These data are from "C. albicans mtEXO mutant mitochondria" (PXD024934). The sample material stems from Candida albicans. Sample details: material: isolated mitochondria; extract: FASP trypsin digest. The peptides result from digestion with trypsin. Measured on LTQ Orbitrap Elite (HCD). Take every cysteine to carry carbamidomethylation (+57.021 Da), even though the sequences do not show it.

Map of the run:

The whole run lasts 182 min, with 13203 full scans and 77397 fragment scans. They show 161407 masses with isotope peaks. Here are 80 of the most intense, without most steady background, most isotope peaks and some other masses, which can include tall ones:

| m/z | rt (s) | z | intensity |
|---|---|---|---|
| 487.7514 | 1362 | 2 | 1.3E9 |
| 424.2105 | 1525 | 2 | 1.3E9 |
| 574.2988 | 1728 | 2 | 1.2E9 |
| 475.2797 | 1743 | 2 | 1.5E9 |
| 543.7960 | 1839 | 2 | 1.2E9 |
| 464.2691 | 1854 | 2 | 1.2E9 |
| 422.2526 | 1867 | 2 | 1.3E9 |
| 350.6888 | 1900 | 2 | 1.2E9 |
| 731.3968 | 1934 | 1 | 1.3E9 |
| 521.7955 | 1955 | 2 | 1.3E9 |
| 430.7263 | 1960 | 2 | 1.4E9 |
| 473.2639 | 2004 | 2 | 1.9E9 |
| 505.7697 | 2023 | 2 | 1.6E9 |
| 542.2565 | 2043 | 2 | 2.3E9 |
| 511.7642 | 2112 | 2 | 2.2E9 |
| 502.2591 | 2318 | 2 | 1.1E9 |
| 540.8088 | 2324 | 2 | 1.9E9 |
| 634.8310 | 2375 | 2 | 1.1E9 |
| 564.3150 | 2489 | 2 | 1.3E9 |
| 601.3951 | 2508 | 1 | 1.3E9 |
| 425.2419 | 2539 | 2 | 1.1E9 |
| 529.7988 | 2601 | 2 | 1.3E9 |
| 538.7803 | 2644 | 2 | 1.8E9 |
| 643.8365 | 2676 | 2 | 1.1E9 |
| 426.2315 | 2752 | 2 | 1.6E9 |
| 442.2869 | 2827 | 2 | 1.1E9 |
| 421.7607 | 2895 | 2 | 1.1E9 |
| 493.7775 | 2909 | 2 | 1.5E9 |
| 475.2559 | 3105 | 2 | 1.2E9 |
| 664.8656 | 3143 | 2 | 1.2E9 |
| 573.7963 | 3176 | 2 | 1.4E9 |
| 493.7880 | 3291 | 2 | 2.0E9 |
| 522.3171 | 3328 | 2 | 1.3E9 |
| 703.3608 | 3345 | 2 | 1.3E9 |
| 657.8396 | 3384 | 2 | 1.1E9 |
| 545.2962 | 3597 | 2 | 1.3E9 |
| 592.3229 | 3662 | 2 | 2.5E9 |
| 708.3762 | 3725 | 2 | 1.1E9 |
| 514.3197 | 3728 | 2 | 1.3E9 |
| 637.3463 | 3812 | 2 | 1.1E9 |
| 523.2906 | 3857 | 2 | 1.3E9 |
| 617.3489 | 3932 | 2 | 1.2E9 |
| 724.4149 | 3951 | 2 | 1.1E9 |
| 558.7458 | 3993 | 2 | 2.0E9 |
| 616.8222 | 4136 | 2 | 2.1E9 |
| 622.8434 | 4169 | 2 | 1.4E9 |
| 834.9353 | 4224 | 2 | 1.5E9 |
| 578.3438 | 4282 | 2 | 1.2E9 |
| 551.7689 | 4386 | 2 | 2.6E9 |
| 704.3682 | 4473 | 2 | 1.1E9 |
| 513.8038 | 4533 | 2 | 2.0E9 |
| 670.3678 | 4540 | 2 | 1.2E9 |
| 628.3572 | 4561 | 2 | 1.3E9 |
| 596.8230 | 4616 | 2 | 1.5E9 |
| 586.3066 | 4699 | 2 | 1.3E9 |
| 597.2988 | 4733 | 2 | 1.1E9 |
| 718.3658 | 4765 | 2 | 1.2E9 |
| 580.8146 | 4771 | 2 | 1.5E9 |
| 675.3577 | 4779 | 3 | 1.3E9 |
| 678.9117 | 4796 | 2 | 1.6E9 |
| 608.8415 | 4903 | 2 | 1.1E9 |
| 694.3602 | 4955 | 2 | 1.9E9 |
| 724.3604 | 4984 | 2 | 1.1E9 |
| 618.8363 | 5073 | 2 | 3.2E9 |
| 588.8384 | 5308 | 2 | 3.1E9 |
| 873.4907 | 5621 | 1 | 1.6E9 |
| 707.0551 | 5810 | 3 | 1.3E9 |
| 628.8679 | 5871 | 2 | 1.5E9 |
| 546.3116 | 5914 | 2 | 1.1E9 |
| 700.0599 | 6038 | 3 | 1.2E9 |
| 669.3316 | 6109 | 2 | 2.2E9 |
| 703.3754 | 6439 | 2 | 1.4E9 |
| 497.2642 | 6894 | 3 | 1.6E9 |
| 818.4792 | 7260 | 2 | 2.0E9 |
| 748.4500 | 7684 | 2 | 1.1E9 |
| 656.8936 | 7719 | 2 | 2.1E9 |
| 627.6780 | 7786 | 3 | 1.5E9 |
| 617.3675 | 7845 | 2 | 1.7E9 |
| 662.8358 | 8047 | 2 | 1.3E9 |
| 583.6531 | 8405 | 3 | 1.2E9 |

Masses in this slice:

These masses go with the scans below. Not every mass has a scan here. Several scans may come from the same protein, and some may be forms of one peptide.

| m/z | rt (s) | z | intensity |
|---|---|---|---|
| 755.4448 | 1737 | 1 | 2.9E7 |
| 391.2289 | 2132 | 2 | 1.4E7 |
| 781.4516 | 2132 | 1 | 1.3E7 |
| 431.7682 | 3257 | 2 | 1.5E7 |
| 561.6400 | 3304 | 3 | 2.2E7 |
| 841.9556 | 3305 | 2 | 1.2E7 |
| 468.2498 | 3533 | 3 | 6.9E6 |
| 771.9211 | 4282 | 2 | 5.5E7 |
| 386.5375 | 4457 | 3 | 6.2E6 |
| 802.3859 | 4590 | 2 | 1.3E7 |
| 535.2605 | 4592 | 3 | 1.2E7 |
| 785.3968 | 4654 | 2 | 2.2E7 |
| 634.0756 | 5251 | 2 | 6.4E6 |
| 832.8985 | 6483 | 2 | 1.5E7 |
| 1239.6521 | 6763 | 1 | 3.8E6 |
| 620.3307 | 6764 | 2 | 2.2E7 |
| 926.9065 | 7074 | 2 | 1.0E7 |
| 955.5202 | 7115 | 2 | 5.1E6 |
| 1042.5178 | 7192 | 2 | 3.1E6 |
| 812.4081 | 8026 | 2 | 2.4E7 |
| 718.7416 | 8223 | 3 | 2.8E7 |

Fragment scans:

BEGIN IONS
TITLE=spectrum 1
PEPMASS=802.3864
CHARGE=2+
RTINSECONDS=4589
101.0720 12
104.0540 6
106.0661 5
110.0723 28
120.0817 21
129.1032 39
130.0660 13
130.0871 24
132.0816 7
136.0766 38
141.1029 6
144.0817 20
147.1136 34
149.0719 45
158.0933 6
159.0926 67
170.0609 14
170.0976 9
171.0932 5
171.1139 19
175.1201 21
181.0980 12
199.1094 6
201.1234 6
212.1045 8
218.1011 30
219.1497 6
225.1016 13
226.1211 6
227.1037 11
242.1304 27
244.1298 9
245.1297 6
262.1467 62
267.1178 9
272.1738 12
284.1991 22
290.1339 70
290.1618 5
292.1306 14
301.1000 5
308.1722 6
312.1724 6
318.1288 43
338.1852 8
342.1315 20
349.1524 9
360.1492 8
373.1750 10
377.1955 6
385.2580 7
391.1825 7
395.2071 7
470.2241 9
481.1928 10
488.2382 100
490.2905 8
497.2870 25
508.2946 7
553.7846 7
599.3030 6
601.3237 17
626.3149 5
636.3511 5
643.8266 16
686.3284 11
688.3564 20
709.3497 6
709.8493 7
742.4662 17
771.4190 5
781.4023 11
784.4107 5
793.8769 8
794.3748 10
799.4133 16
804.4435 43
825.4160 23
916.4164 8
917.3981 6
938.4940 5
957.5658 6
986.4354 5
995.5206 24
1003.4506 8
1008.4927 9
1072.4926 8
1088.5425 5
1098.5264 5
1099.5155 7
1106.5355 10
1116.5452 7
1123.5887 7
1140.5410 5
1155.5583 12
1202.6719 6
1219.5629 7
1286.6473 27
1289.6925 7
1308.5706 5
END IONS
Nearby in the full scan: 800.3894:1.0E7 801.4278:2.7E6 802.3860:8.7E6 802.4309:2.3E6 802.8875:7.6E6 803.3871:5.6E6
Identified fragments:
m/z 147.1136: y1
m/z 391.1825: y3
m/z 488.2382: y4
m/z 601.3237: y5
m/z 688.3564: y6
m/z 825.4160: y7
m/z 938.4940: y8
m/z 995.5206: y9
m/z 1123.5887: y10
m/z 1286.6473: y11
m/z 643.8266: y11^2
m/z 709.3497: y12^2
m/z 318.1288: b2
m/z 481.1928: b3
m/z 916.4164: b7
m/z 1003.4506: b8
m/z 1116.5452: b9
m/z 129.1032: y1-H2O
m/z 130.0871: y1-NH3
m/z 244.1298: y2-H2O
m/z 373.1750: y3-H2O
m/z 470.2241: y4-H2O
m/z 553.7846: y10-NH3^2
m/z 1098.5264: b9-H2O
m/z 1099.5155: b9-NH3
m/z 290.1339: a2
m/z 1088.5425: a9
m/z 793.8769: p-NH3^2
m/z 171.1139: internal GL
m/z 199.1094: internal PE-CO
m/z 201.1234: internal SL
m/z 225.1016: internal HS
m/z 227.1037: internal PE
m/z 292.1306: internal YQ
m/z 308.1722: internal GLH
m/z 338.1852: internal LHS
m/z 342.1315: internal PED
m/z 349.1524: internal YQG
m/z 395.2071: internal GLHS
m/z 101.0720: Q immonium
m/z 104.0540: M immonium
m/z 110.0723: H immonium
m/z 136.0766: Y immonium
m/z 159.0926: W immonium
m/z 709.8493: y12^2 isotope
m/z 794.3748: p-NH3^2 isotope
Match: WMYQGLHSLPEDK - almost certain, 99%
Protein: Nucleoporin (CAALFM_CR00230WA, A0A1D8PRM4)

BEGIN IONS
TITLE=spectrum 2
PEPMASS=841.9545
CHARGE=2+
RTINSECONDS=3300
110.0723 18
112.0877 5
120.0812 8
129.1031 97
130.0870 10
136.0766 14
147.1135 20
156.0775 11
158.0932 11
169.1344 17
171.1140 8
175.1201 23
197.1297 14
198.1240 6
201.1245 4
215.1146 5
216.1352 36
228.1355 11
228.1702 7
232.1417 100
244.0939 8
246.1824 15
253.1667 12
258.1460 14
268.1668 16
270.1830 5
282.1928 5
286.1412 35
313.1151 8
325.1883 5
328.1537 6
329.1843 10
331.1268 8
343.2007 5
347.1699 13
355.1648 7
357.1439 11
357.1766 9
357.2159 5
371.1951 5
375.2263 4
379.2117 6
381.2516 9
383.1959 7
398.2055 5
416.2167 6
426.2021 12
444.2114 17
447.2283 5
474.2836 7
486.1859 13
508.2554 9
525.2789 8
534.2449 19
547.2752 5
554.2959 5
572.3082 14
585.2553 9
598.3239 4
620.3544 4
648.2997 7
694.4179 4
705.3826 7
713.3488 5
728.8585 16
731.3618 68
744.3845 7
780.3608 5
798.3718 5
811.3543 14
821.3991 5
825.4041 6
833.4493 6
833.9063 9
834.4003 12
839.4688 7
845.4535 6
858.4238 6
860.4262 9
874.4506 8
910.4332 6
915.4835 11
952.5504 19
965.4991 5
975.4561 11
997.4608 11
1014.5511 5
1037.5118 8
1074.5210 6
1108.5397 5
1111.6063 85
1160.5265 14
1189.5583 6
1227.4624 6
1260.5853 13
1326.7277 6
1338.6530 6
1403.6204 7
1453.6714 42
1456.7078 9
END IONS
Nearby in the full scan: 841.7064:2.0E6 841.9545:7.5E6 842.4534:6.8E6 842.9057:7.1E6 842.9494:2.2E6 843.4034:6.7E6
Identified fragments:
m/z 147.1135: y1
m/z 246.1824: y2
m/z 375.2263: y3
m/z 547.2752: y5
m/z 731.3618: y7
m/z 915.4835: y9
m/z 1014.5511: y10
m/z 1111.6063: y11
m/z 620.3544: y12^2
m/z 1326.7277: y13
m/z 171.1140: b2
m/z 286.1412: b3
m/z 357.1766: b4
m/z 444.2114: b5
m/z 572.3082: b6
m/z 839.4688: b9
m/z 952.5504: b10
m/z 129.1031: y1-H2O
m/z 130.0870: y1-NH3
m/z 228.1702: y2-H2O
m/z 357.2159: y3-H2O
m/z 713.3488: y7-H2O
m/z 426.2021: b5-H2O
m/z 554.2959: b6-H2O
m/z 258.1460: a3
m/z 329.1843: a4
m/z 416.2167: a5
m/z 833.4493: p-NH3^2
m/z 244.0939: internal GDA
m/z 268.1668: internal PVA
m/z 331.1268: internal GDAS
m/z 357.1439: internal PSGD
m/z 381.2516: internal PVAL
m/z 486.1859: internal PSGDE
m/z 585.2553: internal PSGDEV
Match: LGDASKPVALPSGDEVK - almost certain, 99%
Protein: Nucleoporin (CAALFM_CR00230WA, A0A1D8PRM4)

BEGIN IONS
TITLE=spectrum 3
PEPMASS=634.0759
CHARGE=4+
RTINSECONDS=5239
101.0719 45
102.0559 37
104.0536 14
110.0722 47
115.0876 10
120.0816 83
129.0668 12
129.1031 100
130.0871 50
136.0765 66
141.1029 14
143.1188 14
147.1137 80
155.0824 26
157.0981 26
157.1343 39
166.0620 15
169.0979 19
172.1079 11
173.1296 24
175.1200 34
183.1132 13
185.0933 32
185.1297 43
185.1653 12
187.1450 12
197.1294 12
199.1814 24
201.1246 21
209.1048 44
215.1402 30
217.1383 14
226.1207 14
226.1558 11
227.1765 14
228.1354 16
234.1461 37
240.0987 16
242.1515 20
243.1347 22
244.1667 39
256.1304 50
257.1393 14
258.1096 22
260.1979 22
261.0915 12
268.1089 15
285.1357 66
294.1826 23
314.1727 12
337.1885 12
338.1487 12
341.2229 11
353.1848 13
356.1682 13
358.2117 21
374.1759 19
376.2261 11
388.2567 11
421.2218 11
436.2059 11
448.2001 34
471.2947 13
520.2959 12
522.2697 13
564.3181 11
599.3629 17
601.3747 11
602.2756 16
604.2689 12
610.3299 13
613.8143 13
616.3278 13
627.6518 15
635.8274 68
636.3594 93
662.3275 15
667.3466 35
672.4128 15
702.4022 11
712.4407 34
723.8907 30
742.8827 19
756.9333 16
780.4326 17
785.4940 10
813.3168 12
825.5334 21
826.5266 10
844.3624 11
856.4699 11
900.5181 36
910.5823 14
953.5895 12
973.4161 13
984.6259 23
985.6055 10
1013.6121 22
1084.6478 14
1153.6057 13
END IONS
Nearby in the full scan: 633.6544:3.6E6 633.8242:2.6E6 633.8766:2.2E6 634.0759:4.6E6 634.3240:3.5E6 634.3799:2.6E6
Identified fragments:
m/z 147.1137: y1
m/z 234.1461: y2
m/z 610.3299: y11^2
m/z 667.3466: y12^2
m/z 723.8907: y13^2
m/z 780.4326: y14^2
m/z 285.1357: b2
m/z 448.2001: b3
m/z 602.2756: b5
m/z 973.4161: b8
m/z 129.1031: y1-H2O
m/z 130.0871: y1-NH3
m/z 257.1393: a2
m/z 101.0719: Q immonium
m/z 102.0559: E immonium
m/z 110.0722: H immonium
m/z 120.0816: F immonium
m/z 136.0765: Y immonium
Match: FHYPGNQELLNAVRPGYENVSK via the M+1 peak - highly likely, 90%
Protein: Nucleoporin (CAALFM_CR00230WA, A0A1D8PRM4)

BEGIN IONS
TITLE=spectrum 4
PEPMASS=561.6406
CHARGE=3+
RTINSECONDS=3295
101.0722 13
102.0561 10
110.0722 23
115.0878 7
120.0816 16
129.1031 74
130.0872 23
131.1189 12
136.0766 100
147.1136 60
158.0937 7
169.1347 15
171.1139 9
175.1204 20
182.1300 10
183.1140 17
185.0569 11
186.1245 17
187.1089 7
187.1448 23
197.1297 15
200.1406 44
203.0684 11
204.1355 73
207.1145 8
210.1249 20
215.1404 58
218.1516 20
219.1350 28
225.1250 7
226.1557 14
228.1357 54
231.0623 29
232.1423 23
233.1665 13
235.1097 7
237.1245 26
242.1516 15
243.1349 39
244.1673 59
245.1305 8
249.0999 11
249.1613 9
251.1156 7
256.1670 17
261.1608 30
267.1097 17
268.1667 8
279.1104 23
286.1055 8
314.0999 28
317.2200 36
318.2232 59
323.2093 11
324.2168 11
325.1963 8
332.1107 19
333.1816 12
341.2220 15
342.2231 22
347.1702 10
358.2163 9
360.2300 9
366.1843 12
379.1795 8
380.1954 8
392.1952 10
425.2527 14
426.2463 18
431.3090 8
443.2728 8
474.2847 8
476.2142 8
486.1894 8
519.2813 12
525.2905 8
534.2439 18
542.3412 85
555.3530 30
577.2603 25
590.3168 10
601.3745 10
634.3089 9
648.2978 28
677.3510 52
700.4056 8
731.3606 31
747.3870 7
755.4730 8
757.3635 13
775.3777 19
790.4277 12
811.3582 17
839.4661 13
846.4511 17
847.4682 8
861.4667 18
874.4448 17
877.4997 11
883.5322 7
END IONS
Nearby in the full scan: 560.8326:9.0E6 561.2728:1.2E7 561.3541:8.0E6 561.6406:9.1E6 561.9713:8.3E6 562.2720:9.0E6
Same neutral mass as scan 2, in a different charge state and at about the same time. The peaks in common include scan 2's b2, b9, y1 and y7.
Identified fragments:
m/z 147.1136: y1
m/z 634.3089: y6
m/z 731.3606: y7
m/z 366.1843: y7^2
m/z 171.1139: b2
m/z 839.4661: b9
m/z 129.1031: y1-H2O
m/z 130.0872: y1-NH3
m/z 102.0561: E immonium
Match: LGDASKPVALPSGDEVK - highly likely, 90%
Protein: Nucleoporin (CAALFM_CR00230WA, A0A1D8PRM4)
Another precursor seems to contribute: DDTISASVDAK (2+, m/z 561.27): y2 218.1516, b2 231.0623, b3 332.1107, y3 333.1816, y5 519.2813, y6 590.3168, y7 677.3510

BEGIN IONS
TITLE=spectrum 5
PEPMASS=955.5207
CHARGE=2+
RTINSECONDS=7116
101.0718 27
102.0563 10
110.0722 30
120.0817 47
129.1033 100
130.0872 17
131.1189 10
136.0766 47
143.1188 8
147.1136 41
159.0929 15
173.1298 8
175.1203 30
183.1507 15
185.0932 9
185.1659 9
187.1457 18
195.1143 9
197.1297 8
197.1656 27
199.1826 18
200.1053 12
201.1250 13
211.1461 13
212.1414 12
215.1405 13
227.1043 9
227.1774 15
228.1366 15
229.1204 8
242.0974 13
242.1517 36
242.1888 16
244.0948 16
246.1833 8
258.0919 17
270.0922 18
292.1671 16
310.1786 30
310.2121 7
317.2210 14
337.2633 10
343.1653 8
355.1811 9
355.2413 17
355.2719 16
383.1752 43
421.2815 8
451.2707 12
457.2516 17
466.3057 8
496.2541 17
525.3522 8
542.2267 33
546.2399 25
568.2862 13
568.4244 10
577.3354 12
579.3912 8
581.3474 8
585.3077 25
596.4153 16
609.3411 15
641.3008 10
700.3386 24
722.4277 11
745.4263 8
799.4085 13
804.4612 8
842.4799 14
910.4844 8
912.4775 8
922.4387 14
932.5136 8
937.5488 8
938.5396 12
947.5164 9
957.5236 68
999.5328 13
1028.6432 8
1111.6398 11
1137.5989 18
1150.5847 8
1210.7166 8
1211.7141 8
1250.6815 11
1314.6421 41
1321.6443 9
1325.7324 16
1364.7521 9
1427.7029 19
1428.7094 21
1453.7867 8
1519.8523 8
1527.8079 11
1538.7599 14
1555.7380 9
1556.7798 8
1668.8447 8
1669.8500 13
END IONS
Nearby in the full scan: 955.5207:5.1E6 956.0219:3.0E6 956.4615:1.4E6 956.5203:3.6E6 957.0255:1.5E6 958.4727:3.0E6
Identified fragments:
m/z 147.1136: y1
m/z 310.1786: y2
m/z 457.2516: y3
m/z 585.3077: y4
m/z 700.3386: y5
m/z 799.4085: y6
m/z 912.4775: y7
m/z 999.5328: y8
m/z 1314.6421: y11
m/z 1427.7029: y12
m/z 1555.7380: y13
m/z 1668.8447: y14
m/z 242.1888: b2
m/z 355.2719: b3
m/z 596.4153: b5
m/z 1111.6398: b10
m/z 1210.7166: b11
m/z 1325.7324: b12
m/z 1453.7867: b13
m/z 129.1033: y1-H2O
m/z 130.0872: y1-NH3
m/z 292.1671: y2-H2O
m/z 568.2862: y4-NH3
m/z 1538.7599: y13-NH3
m/z 337.2633: b3-H2O
m/z 466.3057: b4-NH3
m/z 579.3912: b5-NH3
m/z 568.4244: a5
m/z 343.1653: internal VDQ
m/z 101.0718: Q immonium
m/z 102.0563: E immonium
m/z 120.0817: F immonium
m/z 136.0766: Y immonium
m/z 1211.7141: b11 isotope
m/z 1428.7094: y12 isotope
m/z 1669.8500: y14 isotope
Match: KLLQLGEESLVDQFYK - almost certain, 99%
Protein: Nucleoporin (CAALFM_CR00230WA, A0A1D8PRM4)

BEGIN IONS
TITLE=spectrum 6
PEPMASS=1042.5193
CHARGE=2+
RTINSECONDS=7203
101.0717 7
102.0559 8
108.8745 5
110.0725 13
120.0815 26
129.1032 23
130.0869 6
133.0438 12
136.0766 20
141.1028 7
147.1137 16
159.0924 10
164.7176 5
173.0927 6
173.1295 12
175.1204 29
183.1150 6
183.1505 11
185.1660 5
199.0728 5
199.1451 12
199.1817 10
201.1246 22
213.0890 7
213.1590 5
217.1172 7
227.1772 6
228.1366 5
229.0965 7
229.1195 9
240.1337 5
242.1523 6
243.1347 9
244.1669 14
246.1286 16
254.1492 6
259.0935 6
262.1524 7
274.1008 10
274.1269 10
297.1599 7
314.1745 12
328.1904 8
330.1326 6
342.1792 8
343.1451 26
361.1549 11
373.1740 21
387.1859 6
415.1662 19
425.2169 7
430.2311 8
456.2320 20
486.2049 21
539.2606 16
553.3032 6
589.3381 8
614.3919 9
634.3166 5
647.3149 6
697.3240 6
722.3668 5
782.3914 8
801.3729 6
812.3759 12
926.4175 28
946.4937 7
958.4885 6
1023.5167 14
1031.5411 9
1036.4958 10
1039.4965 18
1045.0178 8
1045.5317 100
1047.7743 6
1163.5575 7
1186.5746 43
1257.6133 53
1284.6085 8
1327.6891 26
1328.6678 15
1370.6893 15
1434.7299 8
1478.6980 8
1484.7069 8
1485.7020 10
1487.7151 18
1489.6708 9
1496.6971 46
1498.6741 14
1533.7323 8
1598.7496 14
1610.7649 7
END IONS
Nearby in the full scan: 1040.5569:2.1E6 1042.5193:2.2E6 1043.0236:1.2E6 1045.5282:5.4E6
Identified fragments:
m/z 175.1204: y1
m/z 262.1524: y2
m/z 425.2169: y3
m/z 539.2606: y4
m/z 812.3759: y6
m/z 926.4175: y7
m/z 1039.4965: y8
m/z 1186.5746: y9
m/z 1257.6133: y10
m/z 1370.6893: y11
m/z 201.1246: b2
m/z 373.1740: b4
m/z 1045.5317: b10
m/z 183.1150: b2-H2O
m/z 240.1337: b3-H2O
m/z 697.3240: b7-NH3
m/z 173.1295: a2
m/z 342.1792: internal INN
m/z 120.0815: F immonium
m/z 133.0438: C(cam) immonium
m/z 136.0766: Y immonium
Match: VTGDINNLAFINCINYSR - almost certain, 99%
Protein: Nucleoporin (CAALFM_CR00230WA, A0A1D8PRM4)

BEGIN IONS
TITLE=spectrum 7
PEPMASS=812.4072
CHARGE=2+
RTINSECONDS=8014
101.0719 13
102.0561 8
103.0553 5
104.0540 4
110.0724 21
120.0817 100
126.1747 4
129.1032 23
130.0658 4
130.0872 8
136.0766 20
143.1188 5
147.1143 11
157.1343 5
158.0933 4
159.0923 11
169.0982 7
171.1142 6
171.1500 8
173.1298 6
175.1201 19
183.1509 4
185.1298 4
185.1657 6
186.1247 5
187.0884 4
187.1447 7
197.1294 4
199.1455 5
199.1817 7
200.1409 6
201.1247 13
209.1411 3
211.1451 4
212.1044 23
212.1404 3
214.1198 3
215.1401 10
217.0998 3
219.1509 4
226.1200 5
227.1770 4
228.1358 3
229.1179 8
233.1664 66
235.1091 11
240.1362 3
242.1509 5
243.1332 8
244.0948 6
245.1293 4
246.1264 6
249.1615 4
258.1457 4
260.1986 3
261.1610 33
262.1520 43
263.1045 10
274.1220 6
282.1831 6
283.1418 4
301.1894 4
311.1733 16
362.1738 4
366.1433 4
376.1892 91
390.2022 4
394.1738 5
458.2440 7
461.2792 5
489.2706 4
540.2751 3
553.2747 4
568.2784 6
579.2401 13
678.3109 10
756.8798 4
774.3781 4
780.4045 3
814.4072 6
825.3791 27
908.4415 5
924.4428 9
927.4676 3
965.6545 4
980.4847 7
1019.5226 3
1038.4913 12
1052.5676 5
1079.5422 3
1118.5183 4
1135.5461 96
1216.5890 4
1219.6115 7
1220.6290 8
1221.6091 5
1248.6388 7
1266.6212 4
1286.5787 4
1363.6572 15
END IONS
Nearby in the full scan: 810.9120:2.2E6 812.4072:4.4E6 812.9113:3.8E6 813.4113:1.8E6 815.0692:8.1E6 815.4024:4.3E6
Identified fragments:
m/z 175.1201: y1
m/z 262.1520: y2
m/z 579.2401: y5
m/z 678.3109: y6
m/z 825.3791: y7
m/z 924.4428: y8
m/z 1038.4913: y9
m/z 1135.5461: y10
m/z 568.2784: y10^2
m/z 1248.6388: y11
m/z 1363.6572: y12
m/z 261.1610: b2
m/z 376.1892: b3
m/z 489.2706: b4
m/z 158.0933: y1-NH3
m/z 245.1293: y2-NH3
m/z 1118.5183: y10-NH3
m/z 233.1664: a2
m/z 461.2792: a4
m/z 183.1509: internal LP-CO
m/z 186.1247: internal NV-CO
m/z 201.1247: internal ID-CO
m/z 211.1451: internal LP
m/z 212.1044: internal PN
m/z 214.1198: internal NV
m/z 229.1179: internal ID
m/z 311.1733: internal PNV
m/z 458.2440: internal PNVF
m/z 120.0817: F immonium
Match: FIDLPNVFVSDDSR - almost certain, 99%
Protein: Nucleoporin (CAALFM_CR00230WA, A0A1D8PRM4)

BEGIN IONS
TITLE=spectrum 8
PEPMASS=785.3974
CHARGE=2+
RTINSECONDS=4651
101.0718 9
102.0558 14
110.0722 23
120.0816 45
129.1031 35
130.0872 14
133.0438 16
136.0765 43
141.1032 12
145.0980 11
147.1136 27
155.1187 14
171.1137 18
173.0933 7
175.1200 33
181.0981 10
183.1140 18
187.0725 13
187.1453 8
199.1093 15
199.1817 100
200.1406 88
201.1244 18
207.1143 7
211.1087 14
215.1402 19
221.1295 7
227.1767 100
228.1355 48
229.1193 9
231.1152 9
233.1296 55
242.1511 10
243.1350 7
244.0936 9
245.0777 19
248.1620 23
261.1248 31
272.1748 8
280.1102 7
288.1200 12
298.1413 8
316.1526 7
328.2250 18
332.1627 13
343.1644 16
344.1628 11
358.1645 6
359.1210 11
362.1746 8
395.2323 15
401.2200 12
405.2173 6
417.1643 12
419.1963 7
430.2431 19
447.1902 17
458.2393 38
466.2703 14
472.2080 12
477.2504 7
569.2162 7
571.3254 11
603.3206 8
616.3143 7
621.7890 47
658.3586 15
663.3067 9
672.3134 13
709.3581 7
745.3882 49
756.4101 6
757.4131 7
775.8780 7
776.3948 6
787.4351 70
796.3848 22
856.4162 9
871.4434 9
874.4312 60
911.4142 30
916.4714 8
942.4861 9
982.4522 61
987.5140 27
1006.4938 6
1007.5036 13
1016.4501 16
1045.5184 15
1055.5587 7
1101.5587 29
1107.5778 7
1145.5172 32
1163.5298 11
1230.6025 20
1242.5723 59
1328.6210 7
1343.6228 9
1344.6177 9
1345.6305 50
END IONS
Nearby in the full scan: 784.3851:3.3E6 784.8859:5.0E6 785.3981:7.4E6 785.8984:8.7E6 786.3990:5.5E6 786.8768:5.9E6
Identified fragments:
m/z 147.1136: y1
m/z 248.1620: y2
m/z 395.2323: y3
m/z 466.2703: y4
m/z 709.3581: y6
m/z 796.3848: y7
m/z 911.4142: y8
m/z 982.4522: y9
m/z 1145.5172: y10
m/z 1242.5723: y11
m/z 621.7890: y11^2
m/z 1343.6228: y12
m/z 672.3134: y12^2
m/z 227.1767: b2
m/z 328.2250: b3
m/z 129.1031: y1-H2O
m/z 130.0872: y1-NH3
m/z 663.3067: y12-H2O^2
m/z 199.1817: a2
m/z 776.3948: p-H2O^2
m/z 332.1627: internal PYA
m/z 344.1628: internal TPY-H2O
m/z 362.1746: internal TPY
m/z 447.1902: internal PYAD
m/z 102.0558: E immonium
m/z 120.0816: F immonium
m/z 136.0765: Y immonium
m/z 1344.6177: y12 isotope
Match: LLTPYADSNEAFTK - almost certain, 99%
Protein: Nucleoporin (CAALFM_CR00230WA, A0A1D8PRM4)

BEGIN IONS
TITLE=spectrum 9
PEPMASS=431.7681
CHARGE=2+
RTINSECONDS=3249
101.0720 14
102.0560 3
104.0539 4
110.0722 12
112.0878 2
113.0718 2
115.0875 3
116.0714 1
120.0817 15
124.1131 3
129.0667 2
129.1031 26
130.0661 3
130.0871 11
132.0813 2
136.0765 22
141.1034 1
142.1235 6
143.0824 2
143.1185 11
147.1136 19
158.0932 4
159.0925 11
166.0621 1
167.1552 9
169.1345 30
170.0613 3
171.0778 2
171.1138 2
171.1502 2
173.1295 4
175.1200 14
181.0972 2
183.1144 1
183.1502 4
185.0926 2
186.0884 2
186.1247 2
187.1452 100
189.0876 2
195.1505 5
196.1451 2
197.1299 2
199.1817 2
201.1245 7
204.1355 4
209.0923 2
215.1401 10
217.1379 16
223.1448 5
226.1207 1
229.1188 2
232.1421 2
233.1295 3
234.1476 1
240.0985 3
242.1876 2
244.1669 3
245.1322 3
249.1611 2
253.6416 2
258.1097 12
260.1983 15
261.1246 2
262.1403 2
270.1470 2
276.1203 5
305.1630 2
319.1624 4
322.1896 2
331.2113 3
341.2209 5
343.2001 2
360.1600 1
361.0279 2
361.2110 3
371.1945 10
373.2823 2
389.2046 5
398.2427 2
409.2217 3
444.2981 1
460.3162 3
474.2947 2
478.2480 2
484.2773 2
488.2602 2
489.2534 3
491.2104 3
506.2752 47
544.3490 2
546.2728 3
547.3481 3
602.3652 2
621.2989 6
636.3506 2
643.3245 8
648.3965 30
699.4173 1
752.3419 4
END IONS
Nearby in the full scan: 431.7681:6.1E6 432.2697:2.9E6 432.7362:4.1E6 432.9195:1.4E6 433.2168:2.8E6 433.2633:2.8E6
Identified fragments:
m/z 147.1136: y1
m/z 260.1983: y2
m/z 373.2823: y3
m/z 460.3162: y4
m/z 547.3481: y5
m/z 648.3965: y6
m/z 215.1401: b2
m/z 129.1031: y1-H2O
m/z 130.0871: y1-NH3
m/z 242.1876: y2-H2O
m/z 197.1299: b2-H2O
m/z 187.1452: a2
m/z 258.1097: internal TSS-H2O
m/z 276.1203: internal TSS
m/z 389.2046: internal ITSS
Match: TITSSILK - almost certain, 99%
Protein: Nucleoporin (CAALFM_CR00230WA, A0A1D8PRM4)

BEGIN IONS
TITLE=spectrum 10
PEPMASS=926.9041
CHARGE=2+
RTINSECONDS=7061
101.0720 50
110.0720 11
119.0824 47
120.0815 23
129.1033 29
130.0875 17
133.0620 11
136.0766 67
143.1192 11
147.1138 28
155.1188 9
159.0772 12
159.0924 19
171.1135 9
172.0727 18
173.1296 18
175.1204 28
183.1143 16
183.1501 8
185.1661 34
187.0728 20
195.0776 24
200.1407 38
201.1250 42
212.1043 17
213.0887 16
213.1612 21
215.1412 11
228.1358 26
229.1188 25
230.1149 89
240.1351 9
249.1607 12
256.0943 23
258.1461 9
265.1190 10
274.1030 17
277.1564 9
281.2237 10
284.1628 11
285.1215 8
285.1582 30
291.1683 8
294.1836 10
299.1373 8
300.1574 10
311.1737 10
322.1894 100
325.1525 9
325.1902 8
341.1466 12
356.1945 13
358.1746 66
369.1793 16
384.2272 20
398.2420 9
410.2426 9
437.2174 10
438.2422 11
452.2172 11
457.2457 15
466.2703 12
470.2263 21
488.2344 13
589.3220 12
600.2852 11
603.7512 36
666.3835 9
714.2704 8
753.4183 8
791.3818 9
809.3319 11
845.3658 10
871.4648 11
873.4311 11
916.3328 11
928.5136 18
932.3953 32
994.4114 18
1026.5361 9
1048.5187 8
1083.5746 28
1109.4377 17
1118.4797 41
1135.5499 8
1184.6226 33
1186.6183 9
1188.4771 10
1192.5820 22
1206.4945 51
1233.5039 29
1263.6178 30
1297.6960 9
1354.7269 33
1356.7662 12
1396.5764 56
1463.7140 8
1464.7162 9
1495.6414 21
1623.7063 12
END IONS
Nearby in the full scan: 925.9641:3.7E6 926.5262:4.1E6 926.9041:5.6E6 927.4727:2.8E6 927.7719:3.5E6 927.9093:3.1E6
Identified fragments:
m/z 175.1204: y1
m/z 322.1894: y2
m/z 437.2174: y3
m/z 600.2852: y4
m/z 845.3658: y6
m/z 932.3953: y7
m/z 1118.4797: y8
m/z 1233.5039: y9
m/z 1396.5764: y10
m/z 1495.6414: y11
m/z 1623.7063: y12
m/z 230.1149: b2
m/z 358.1746: b3
m/z 457.2457: b4
m/z 212.1043: b2-H2O
m/z 213.0887: b2-NH3
m/z 341.1466: b3-NH3
m/z 356.1945: internal QQV
m/z 101.0720: Q immonium
m/z 120.0815: F immonium
m/z 136.0766: Y immonium
m/z 159.0924: W immonium
Match: TQQVYDWSNMYDFR - almost certain, 99%
Protein: Nucleoporin (CAALFM_CR00230WA, A0A1D8PRM4)
Another precursor seems to contribute: LVNGLGLTGTTASSLTAFK (2+, m/z 926.02): y1 147.1138, b2 213.1612, y2 294.1836, b4 384.2272, y4 466.2703, y6 666.3835, y7 753.4183, y11 1083.5746, y12 1184.6226, y14 1354.7269

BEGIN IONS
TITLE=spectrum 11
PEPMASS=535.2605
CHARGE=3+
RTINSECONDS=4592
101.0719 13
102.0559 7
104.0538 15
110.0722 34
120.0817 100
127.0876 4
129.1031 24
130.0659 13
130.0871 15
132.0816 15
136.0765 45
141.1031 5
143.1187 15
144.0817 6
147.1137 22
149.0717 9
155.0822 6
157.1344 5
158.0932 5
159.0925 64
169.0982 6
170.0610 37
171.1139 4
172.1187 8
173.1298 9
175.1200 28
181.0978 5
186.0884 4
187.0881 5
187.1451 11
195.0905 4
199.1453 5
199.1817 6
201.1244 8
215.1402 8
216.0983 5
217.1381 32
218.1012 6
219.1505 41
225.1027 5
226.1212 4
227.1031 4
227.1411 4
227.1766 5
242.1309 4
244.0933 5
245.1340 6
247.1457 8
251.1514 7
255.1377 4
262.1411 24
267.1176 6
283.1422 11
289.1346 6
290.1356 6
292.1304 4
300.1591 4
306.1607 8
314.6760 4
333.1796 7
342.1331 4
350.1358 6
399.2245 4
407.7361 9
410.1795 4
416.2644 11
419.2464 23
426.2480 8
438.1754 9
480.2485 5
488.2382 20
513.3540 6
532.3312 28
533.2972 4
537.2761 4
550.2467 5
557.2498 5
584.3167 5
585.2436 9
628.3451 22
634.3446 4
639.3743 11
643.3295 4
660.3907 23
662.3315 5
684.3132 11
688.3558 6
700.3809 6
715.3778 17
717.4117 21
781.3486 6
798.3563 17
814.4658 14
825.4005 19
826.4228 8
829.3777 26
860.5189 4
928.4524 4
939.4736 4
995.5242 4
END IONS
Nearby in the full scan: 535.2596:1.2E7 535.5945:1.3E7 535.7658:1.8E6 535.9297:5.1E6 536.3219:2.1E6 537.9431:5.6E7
The same neutral mass as scan 1, at another charge and at about the same time. Recurring here: scan 1's y1, y4, y6 and y9.
Identified fragments:
m/z 147.1137: y1
m/z 262.1411: y2
m/z 488.2382: y4
m/z 688.3558: y6
m/z 995.5242: y9
m/z 129.1031: y1-H2O
m/z 130.0871: y1-NH3
m/z 187.0881: y3-H2O^2
m/z 290.1356: a2
m/z 342.1331: internal PED
m/z 101.0719: Q immonium
m/z 102.0559: E immonium
m/z 104.0538: M immonium
m/z 110.0722: H immonium
m/z 136.0765: Y immonium
m/z 159.0925: W immonium
Match: WMYQGLHSLPEDK - almost certain, 99%
Protein: Nucleoporin (CAALFM_CR00230WA, A0A1D8PRM4)

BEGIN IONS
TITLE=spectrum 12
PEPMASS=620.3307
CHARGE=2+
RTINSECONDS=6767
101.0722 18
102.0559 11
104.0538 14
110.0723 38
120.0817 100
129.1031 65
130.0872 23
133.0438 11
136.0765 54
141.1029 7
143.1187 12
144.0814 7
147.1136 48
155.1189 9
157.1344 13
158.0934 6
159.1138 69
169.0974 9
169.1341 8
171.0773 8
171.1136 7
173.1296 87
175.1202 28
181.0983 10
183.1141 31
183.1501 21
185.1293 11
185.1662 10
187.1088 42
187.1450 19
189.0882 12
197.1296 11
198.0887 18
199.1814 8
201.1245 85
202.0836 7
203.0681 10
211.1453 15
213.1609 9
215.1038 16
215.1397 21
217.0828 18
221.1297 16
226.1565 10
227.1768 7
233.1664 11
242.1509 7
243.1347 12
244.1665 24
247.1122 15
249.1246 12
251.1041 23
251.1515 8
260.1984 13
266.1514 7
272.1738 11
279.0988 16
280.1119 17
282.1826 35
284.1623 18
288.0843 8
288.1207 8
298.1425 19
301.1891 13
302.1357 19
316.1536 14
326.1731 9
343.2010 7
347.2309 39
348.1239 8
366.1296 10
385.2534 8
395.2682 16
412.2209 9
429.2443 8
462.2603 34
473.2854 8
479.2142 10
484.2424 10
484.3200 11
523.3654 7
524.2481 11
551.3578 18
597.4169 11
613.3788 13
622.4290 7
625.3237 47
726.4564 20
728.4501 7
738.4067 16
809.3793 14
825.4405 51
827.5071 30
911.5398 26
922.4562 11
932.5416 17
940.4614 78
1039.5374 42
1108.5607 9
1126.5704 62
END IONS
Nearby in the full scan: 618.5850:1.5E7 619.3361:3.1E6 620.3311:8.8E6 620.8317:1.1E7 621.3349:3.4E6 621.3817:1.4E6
Identified fragments:
m/z 147.1136: y1
m/z 260.1984: y2
m/z 347.2309: y3
m/z 462.2603: y4
m/z 625.3237: y5
m/z 738.4067: y6
m/z 825.4405: y7
m/z 940.4614: y8
m/z 1039.5374: y9
m/z 1126.5704: y10
m/z 201.1245: b2
m/z 129.1031: y1-H2O
m/z 130.0872: y1-NH3
m/z 922.4562: y8-H2O
m/z 1108.5607: y10-H2O
m/z 183.1141: b2-H2O
m/z 282.1826: b3-H2O
m/z 484.2424: b5-H2O
m/z 173.1296: a2
m/z 298.1425: internal DSL-H2O
m/z 302.1357: internal SVD
m/z 316.1536: internal DSL
m/z 348.1239: internal YDS-H2O
m/z 366.1296: internal YDS
m/z 479.2142: internal DSLY
m/z 136.0765: Y immonium
Match: ISVDSLYDSLK - almost certain, 99%
Protein: Nucleoporin (CAALFM_CR00230WA, A0A1D8PRM4)

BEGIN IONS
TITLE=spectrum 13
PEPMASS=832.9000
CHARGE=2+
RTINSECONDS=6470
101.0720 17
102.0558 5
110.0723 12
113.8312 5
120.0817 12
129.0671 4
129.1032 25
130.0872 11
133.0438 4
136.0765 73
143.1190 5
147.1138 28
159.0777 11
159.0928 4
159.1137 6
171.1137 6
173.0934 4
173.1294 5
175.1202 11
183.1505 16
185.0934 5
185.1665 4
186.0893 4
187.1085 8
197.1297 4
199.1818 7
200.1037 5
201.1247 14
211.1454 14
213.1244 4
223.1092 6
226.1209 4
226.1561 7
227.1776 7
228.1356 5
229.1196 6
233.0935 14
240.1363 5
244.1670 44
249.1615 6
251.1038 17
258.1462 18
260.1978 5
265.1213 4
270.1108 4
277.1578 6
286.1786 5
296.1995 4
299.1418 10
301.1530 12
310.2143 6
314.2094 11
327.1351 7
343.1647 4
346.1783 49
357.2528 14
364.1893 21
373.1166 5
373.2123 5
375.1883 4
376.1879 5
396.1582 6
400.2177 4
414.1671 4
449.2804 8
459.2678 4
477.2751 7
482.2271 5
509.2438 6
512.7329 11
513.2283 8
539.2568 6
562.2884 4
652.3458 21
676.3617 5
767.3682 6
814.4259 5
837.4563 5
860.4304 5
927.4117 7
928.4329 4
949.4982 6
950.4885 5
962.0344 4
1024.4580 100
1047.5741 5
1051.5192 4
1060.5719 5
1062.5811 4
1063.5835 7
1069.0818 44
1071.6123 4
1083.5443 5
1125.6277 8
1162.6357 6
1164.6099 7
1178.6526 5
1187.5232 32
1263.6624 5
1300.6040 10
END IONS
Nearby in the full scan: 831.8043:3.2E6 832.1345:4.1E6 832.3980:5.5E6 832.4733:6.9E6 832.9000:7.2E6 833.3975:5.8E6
Identified fragments:
m/z 175.1202: y1
m/z 539.2568: y5
m/z 652.3458: y6
m/z 767.3682: y7
m/z 927.4117: y8
m/z 1024.4580: y9
m/z 512.7329: y9^2
m/z 1187.5232: y10
m/z 1300.6040: y11
m/z 251.1038: b2
m/z 364.1893: b3
m/z 477.2751: b4
m/z 375.1883: y7-H2O^2
m/z 233.0935: b2-H2O
m/z 346.1783: b3-H2O
m/z 459.2678: b4-H2O
m/z 223.1092: a2
m/z 449.2804: a4
m/z 240.1363: internal LGS-H2O
m/z 258.1462: internal LGS
m/z 296.1995: internal SLL-H2O
m/z 314.2094: internal SLL
m/z 133.0438: C(cam) immonium
m/z 136.0765: Y immonium
Match: YSLLYPCDLGSGYR via the M+1 peak - almost certain, 99%
Protein: Nucleoporin (CAALFM_CR00230WA, A0A1D8PRM4)

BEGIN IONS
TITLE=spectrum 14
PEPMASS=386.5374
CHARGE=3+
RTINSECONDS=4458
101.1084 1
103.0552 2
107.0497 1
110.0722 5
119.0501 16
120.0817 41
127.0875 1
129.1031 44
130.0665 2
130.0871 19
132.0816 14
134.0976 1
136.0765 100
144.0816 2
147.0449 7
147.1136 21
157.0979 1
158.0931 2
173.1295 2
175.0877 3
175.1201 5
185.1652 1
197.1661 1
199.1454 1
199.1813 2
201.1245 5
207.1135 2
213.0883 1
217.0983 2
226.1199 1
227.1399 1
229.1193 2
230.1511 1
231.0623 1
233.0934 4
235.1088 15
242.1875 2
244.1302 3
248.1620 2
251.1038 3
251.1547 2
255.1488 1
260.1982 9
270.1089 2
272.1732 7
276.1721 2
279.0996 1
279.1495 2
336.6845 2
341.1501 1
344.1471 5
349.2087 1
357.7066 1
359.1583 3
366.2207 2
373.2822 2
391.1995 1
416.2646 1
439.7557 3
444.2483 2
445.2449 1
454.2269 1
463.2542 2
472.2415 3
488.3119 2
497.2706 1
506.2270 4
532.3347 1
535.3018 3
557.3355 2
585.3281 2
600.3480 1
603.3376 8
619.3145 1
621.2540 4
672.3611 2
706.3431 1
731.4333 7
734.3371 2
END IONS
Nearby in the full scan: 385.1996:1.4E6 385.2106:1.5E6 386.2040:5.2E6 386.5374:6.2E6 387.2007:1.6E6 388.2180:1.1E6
Identified fragments:
m/z 147.1136: y1
m/z 260.1982: y2
m/z 373.2822: y3
m/z 488.3119: y4
m/z 603.3376: y5
m/z 731.4333: y6
m/z 366.2207: y6^2
m/z 439.7557: y7^2
m/z 497.2706: y8^2
m/z 279.0996: b2
m/z 129.1031: y1-H2O
m/z 130.0871: y1-NH3
m/z 242.1875: y2-H2O
m/z 585.3281: y5-H2O
m/z 357.7066: y6-NH3^2
m/z 251.1038: a2
m/z 201.1245: internal DI-CO
m/z 229.1193: internal DI
m/z 231.0623: internal DD
m/z 244.1302: internal KD
m/z 276.1721: internal FK
m/z 344.1471: internal DDI
m/z 359.1583: internal KDD
m/z 391.1995: internal DFK
m/z 472.2415: internal KDDI
m/z 506.2270: internal DFKD
m/z 101.1084: K immonium
m/z 120.0817: F immonium
m/z 136.0765: Y immonium
Match: YDFKDDILK via the M+1 peak - almost certain, 99%
Protein: Nucleoporin (CAALFM_CR00230WA, A0A1D8PRM4)

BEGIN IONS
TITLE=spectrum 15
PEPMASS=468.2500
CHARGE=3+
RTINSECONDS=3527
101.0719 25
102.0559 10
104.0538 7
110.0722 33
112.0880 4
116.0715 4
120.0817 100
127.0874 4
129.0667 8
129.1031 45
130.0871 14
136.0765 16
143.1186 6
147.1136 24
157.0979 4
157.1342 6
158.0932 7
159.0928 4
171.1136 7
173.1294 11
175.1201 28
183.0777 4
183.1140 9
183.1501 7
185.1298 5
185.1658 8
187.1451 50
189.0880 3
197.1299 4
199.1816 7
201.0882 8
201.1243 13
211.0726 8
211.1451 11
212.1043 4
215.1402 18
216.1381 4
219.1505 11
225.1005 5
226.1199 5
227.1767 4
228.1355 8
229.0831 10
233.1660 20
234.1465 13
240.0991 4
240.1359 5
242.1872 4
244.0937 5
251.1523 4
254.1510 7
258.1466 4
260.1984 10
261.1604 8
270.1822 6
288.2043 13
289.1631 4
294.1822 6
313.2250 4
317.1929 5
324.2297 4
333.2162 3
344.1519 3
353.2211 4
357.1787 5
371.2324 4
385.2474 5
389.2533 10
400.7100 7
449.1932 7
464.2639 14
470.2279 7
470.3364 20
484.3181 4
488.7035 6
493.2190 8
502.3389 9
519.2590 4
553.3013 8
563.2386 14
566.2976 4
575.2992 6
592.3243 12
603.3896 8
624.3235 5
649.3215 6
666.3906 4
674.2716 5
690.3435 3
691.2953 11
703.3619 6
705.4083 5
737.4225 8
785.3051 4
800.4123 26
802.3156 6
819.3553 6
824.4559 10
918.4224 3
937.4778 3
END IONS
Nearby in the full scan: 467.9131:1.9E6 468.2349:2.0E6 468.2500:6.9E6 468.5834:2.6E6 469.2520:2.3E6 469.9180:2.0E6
Identified fragments:
m/z 175.1201: y1
m/z 289.1631: y2
m/z 449.1932: y3
m/z 225.1005: y3^2
m/z 563.2386: y4
m/z 691.2953: y5
m/z 819.3553: y6
m/z 918.4224: y7
m/z 215.1402: b2
m/z 385.2474: b4
m/z 484.3181: b5
m/z 158.0932: y1-NH3
m/z 674.2716: y5-NH3
m/z 197.1299: b2-H2O
m/z 187.1451: a2
m/z 101.0719: Q immonium
m/z 112.0880: R-NH3 immonium
Match: TLIGVVQQNCNR via the M+1 peak - highly likely, 90%
Protein: Multiple drug resistance-associated protein-like transporter 1 (MLT1, Q5A762)

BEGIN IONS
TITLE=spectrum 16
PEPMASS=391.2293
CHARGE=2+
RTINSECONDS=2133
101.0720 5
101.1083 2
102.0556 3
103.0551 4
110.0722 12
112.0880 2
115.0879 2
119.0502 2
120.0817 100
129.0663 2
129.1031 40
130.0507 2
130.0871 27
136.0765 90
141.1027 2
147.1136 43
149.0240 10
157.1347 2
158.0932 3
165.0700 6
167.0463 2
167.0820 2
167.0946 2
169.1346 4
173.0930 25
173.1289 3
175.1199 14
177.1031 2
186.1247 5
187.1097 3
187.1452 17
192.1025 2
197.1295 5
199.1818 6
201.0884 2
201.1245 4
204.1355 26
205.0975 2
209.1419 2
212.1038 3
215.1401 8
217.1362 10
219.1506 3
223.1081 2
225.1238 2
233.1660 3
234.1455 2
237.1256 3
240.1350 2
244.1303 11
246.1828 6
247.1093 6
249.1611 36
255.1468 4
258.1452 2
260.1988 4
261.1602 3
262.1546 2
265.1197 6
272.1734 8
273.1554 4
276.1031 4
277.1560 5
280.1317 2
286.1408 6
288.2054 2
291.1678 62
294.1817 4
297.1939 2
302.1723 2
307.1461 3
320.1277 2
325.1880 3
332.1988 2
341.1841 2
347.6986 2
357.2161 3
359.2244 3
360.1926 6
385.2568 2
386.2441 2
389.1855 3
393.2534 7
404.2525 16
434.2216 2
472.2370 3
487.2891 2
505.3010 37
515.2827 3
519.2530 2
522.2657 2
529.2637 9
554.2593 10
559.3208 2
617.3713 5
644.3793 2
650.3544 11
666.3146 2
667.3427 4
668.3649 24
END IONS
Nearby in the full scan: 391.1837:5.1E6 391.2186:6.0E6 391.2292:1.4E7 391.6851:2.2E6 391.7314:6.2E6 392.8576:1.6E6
Identified fragments:
m/z 147.1136: y1
m/z 204.1355: y2
m/z 291.1678: y3
m/z 404.2525: y4
m/z 505.3010: y5
m/z 668.3649: y6
m/z 277.1560: b2
m/z 129.1031: y1-H2O
m/z 130.0871: y1-NH3
m/z 186.1247: y2-H2O
m/z 187.1097: y2-NH3
m/z 273.1554: y3-H2O
m/z 386.2441: y4-H2O
m/z 487.2891: y5-H2O
m/z 650.3544: y6-H2O
m/z 360.1926: b3-H2O
m/z 249.1611: a2
m/z 173.1289: internal LS-CO
m/z 187.1452: internal TL-CO
m/z 197.1295: internal TL-H2O
m/z 201.1245: internal LS
m/z 215.1401: internal TL
m/z 237.1256: internal YT-CO
m/z 240.1350: internal LSG-H2O
m/z 247.1093: internal YT-H2O
m/z 258.1452: internal LSG
m/z 265.1197: internal YT
m/z 302.1723: internal TLS
m/z 101.1083: K immonium
m/z 136.0765: Y immonium
Match: IYTLSGK - almost certain, 99%
Protein: Nucleoporin (CAALFM_CR00230WA, A0A1D8PRM4)

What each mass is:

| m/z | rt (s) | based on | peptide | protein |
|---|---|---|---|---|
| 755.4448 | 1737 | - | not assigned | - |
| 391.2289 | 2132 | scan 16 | IYTLSGK | Nucleoporin (A0A1D8PRM4) |
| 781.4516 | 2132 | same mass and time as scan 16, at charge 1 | IYTLSGK | Nucleoporin (A0A1D8PRM4) |
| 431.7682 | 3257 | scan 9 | TITSSILK | Nucleoporin (A0A1D8PRM4) |
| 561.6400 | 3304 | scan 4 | LGDASKPVALPSGDEVK | Nucleoporin (A0A1D8PRM4) |
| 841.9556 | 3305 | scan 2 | LGDASKPVALPSGDEVK | Nucleoporin (A0A1D8PRM4) |
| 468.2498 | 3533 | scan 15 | TLIGVVQQNCNR via the M+1 peak | MLT1 |
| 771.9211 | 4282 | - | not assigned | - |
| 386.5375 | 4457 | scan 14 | YDFKDDILK via the M+1 peak | Nucleoporin (A0A1D8PRM4) |
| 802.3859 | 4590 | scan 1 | WMYQGLHSLPEDK | Nucleoporin (A0A1D8PRM4) |
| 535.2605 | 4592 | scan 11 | WMYQGLHSLPEDK | Nucleoporin (A0A1D8PRM4) |
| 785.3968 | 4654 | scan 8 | LLTPYADSNEAFTK | Nucleoporin (A0A1D8PRM4) |
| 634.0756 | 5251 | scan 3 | FHYPGNQELLNAVRPGYENVSK via the M+1 peak | Nucleoporin (A0A1D8PRM4) |
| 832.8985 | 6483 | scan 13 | YSLLYPCDLGSGYR via the M+1 peak | Nucleoporin (A0A1D8PRM4) |
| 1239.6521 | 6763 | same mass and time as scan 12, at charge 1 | ISVDSLYDSLK | Nucleoporin (A0A1D8PRM4) |
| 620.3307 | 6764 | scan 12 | ISVDSLYDSLK | Nucleoporin (A0A1D8PRM4) |
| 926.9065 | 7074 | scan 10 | TQQVYDWSNMYDFR | Nucleoporin (A0A1D8PRM4) |
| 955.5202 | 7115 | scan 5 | KLLQLGEESLVDQFYK | Nucleoporin (A0A1D8PRM4) |
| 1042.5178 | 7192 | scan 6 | VTGDINNLAFINCINYSR | Nucleoporin (A0A1D8PRM4) |
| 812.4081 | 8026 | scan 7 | FIDLPNVFVSDDSR | Nucleoporin (A0A1D8PRM4) |
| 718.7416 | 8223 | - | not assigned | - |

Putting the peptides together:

- Scans 1, 2, 3, 4, 5, 6, 7, 8, 9, 10, 11, 12, 13, 14 and 16: 13 peptides of Nucleoporin (CAALFM_CR00230WA, A0A1D8PRM4). These scans cover residues 56-72, 162-168, 178-195, 257-280, 329-337, 363-376, 391-412, 595-605, 729-742, 776-788 and 832-859 of its 1847 residues.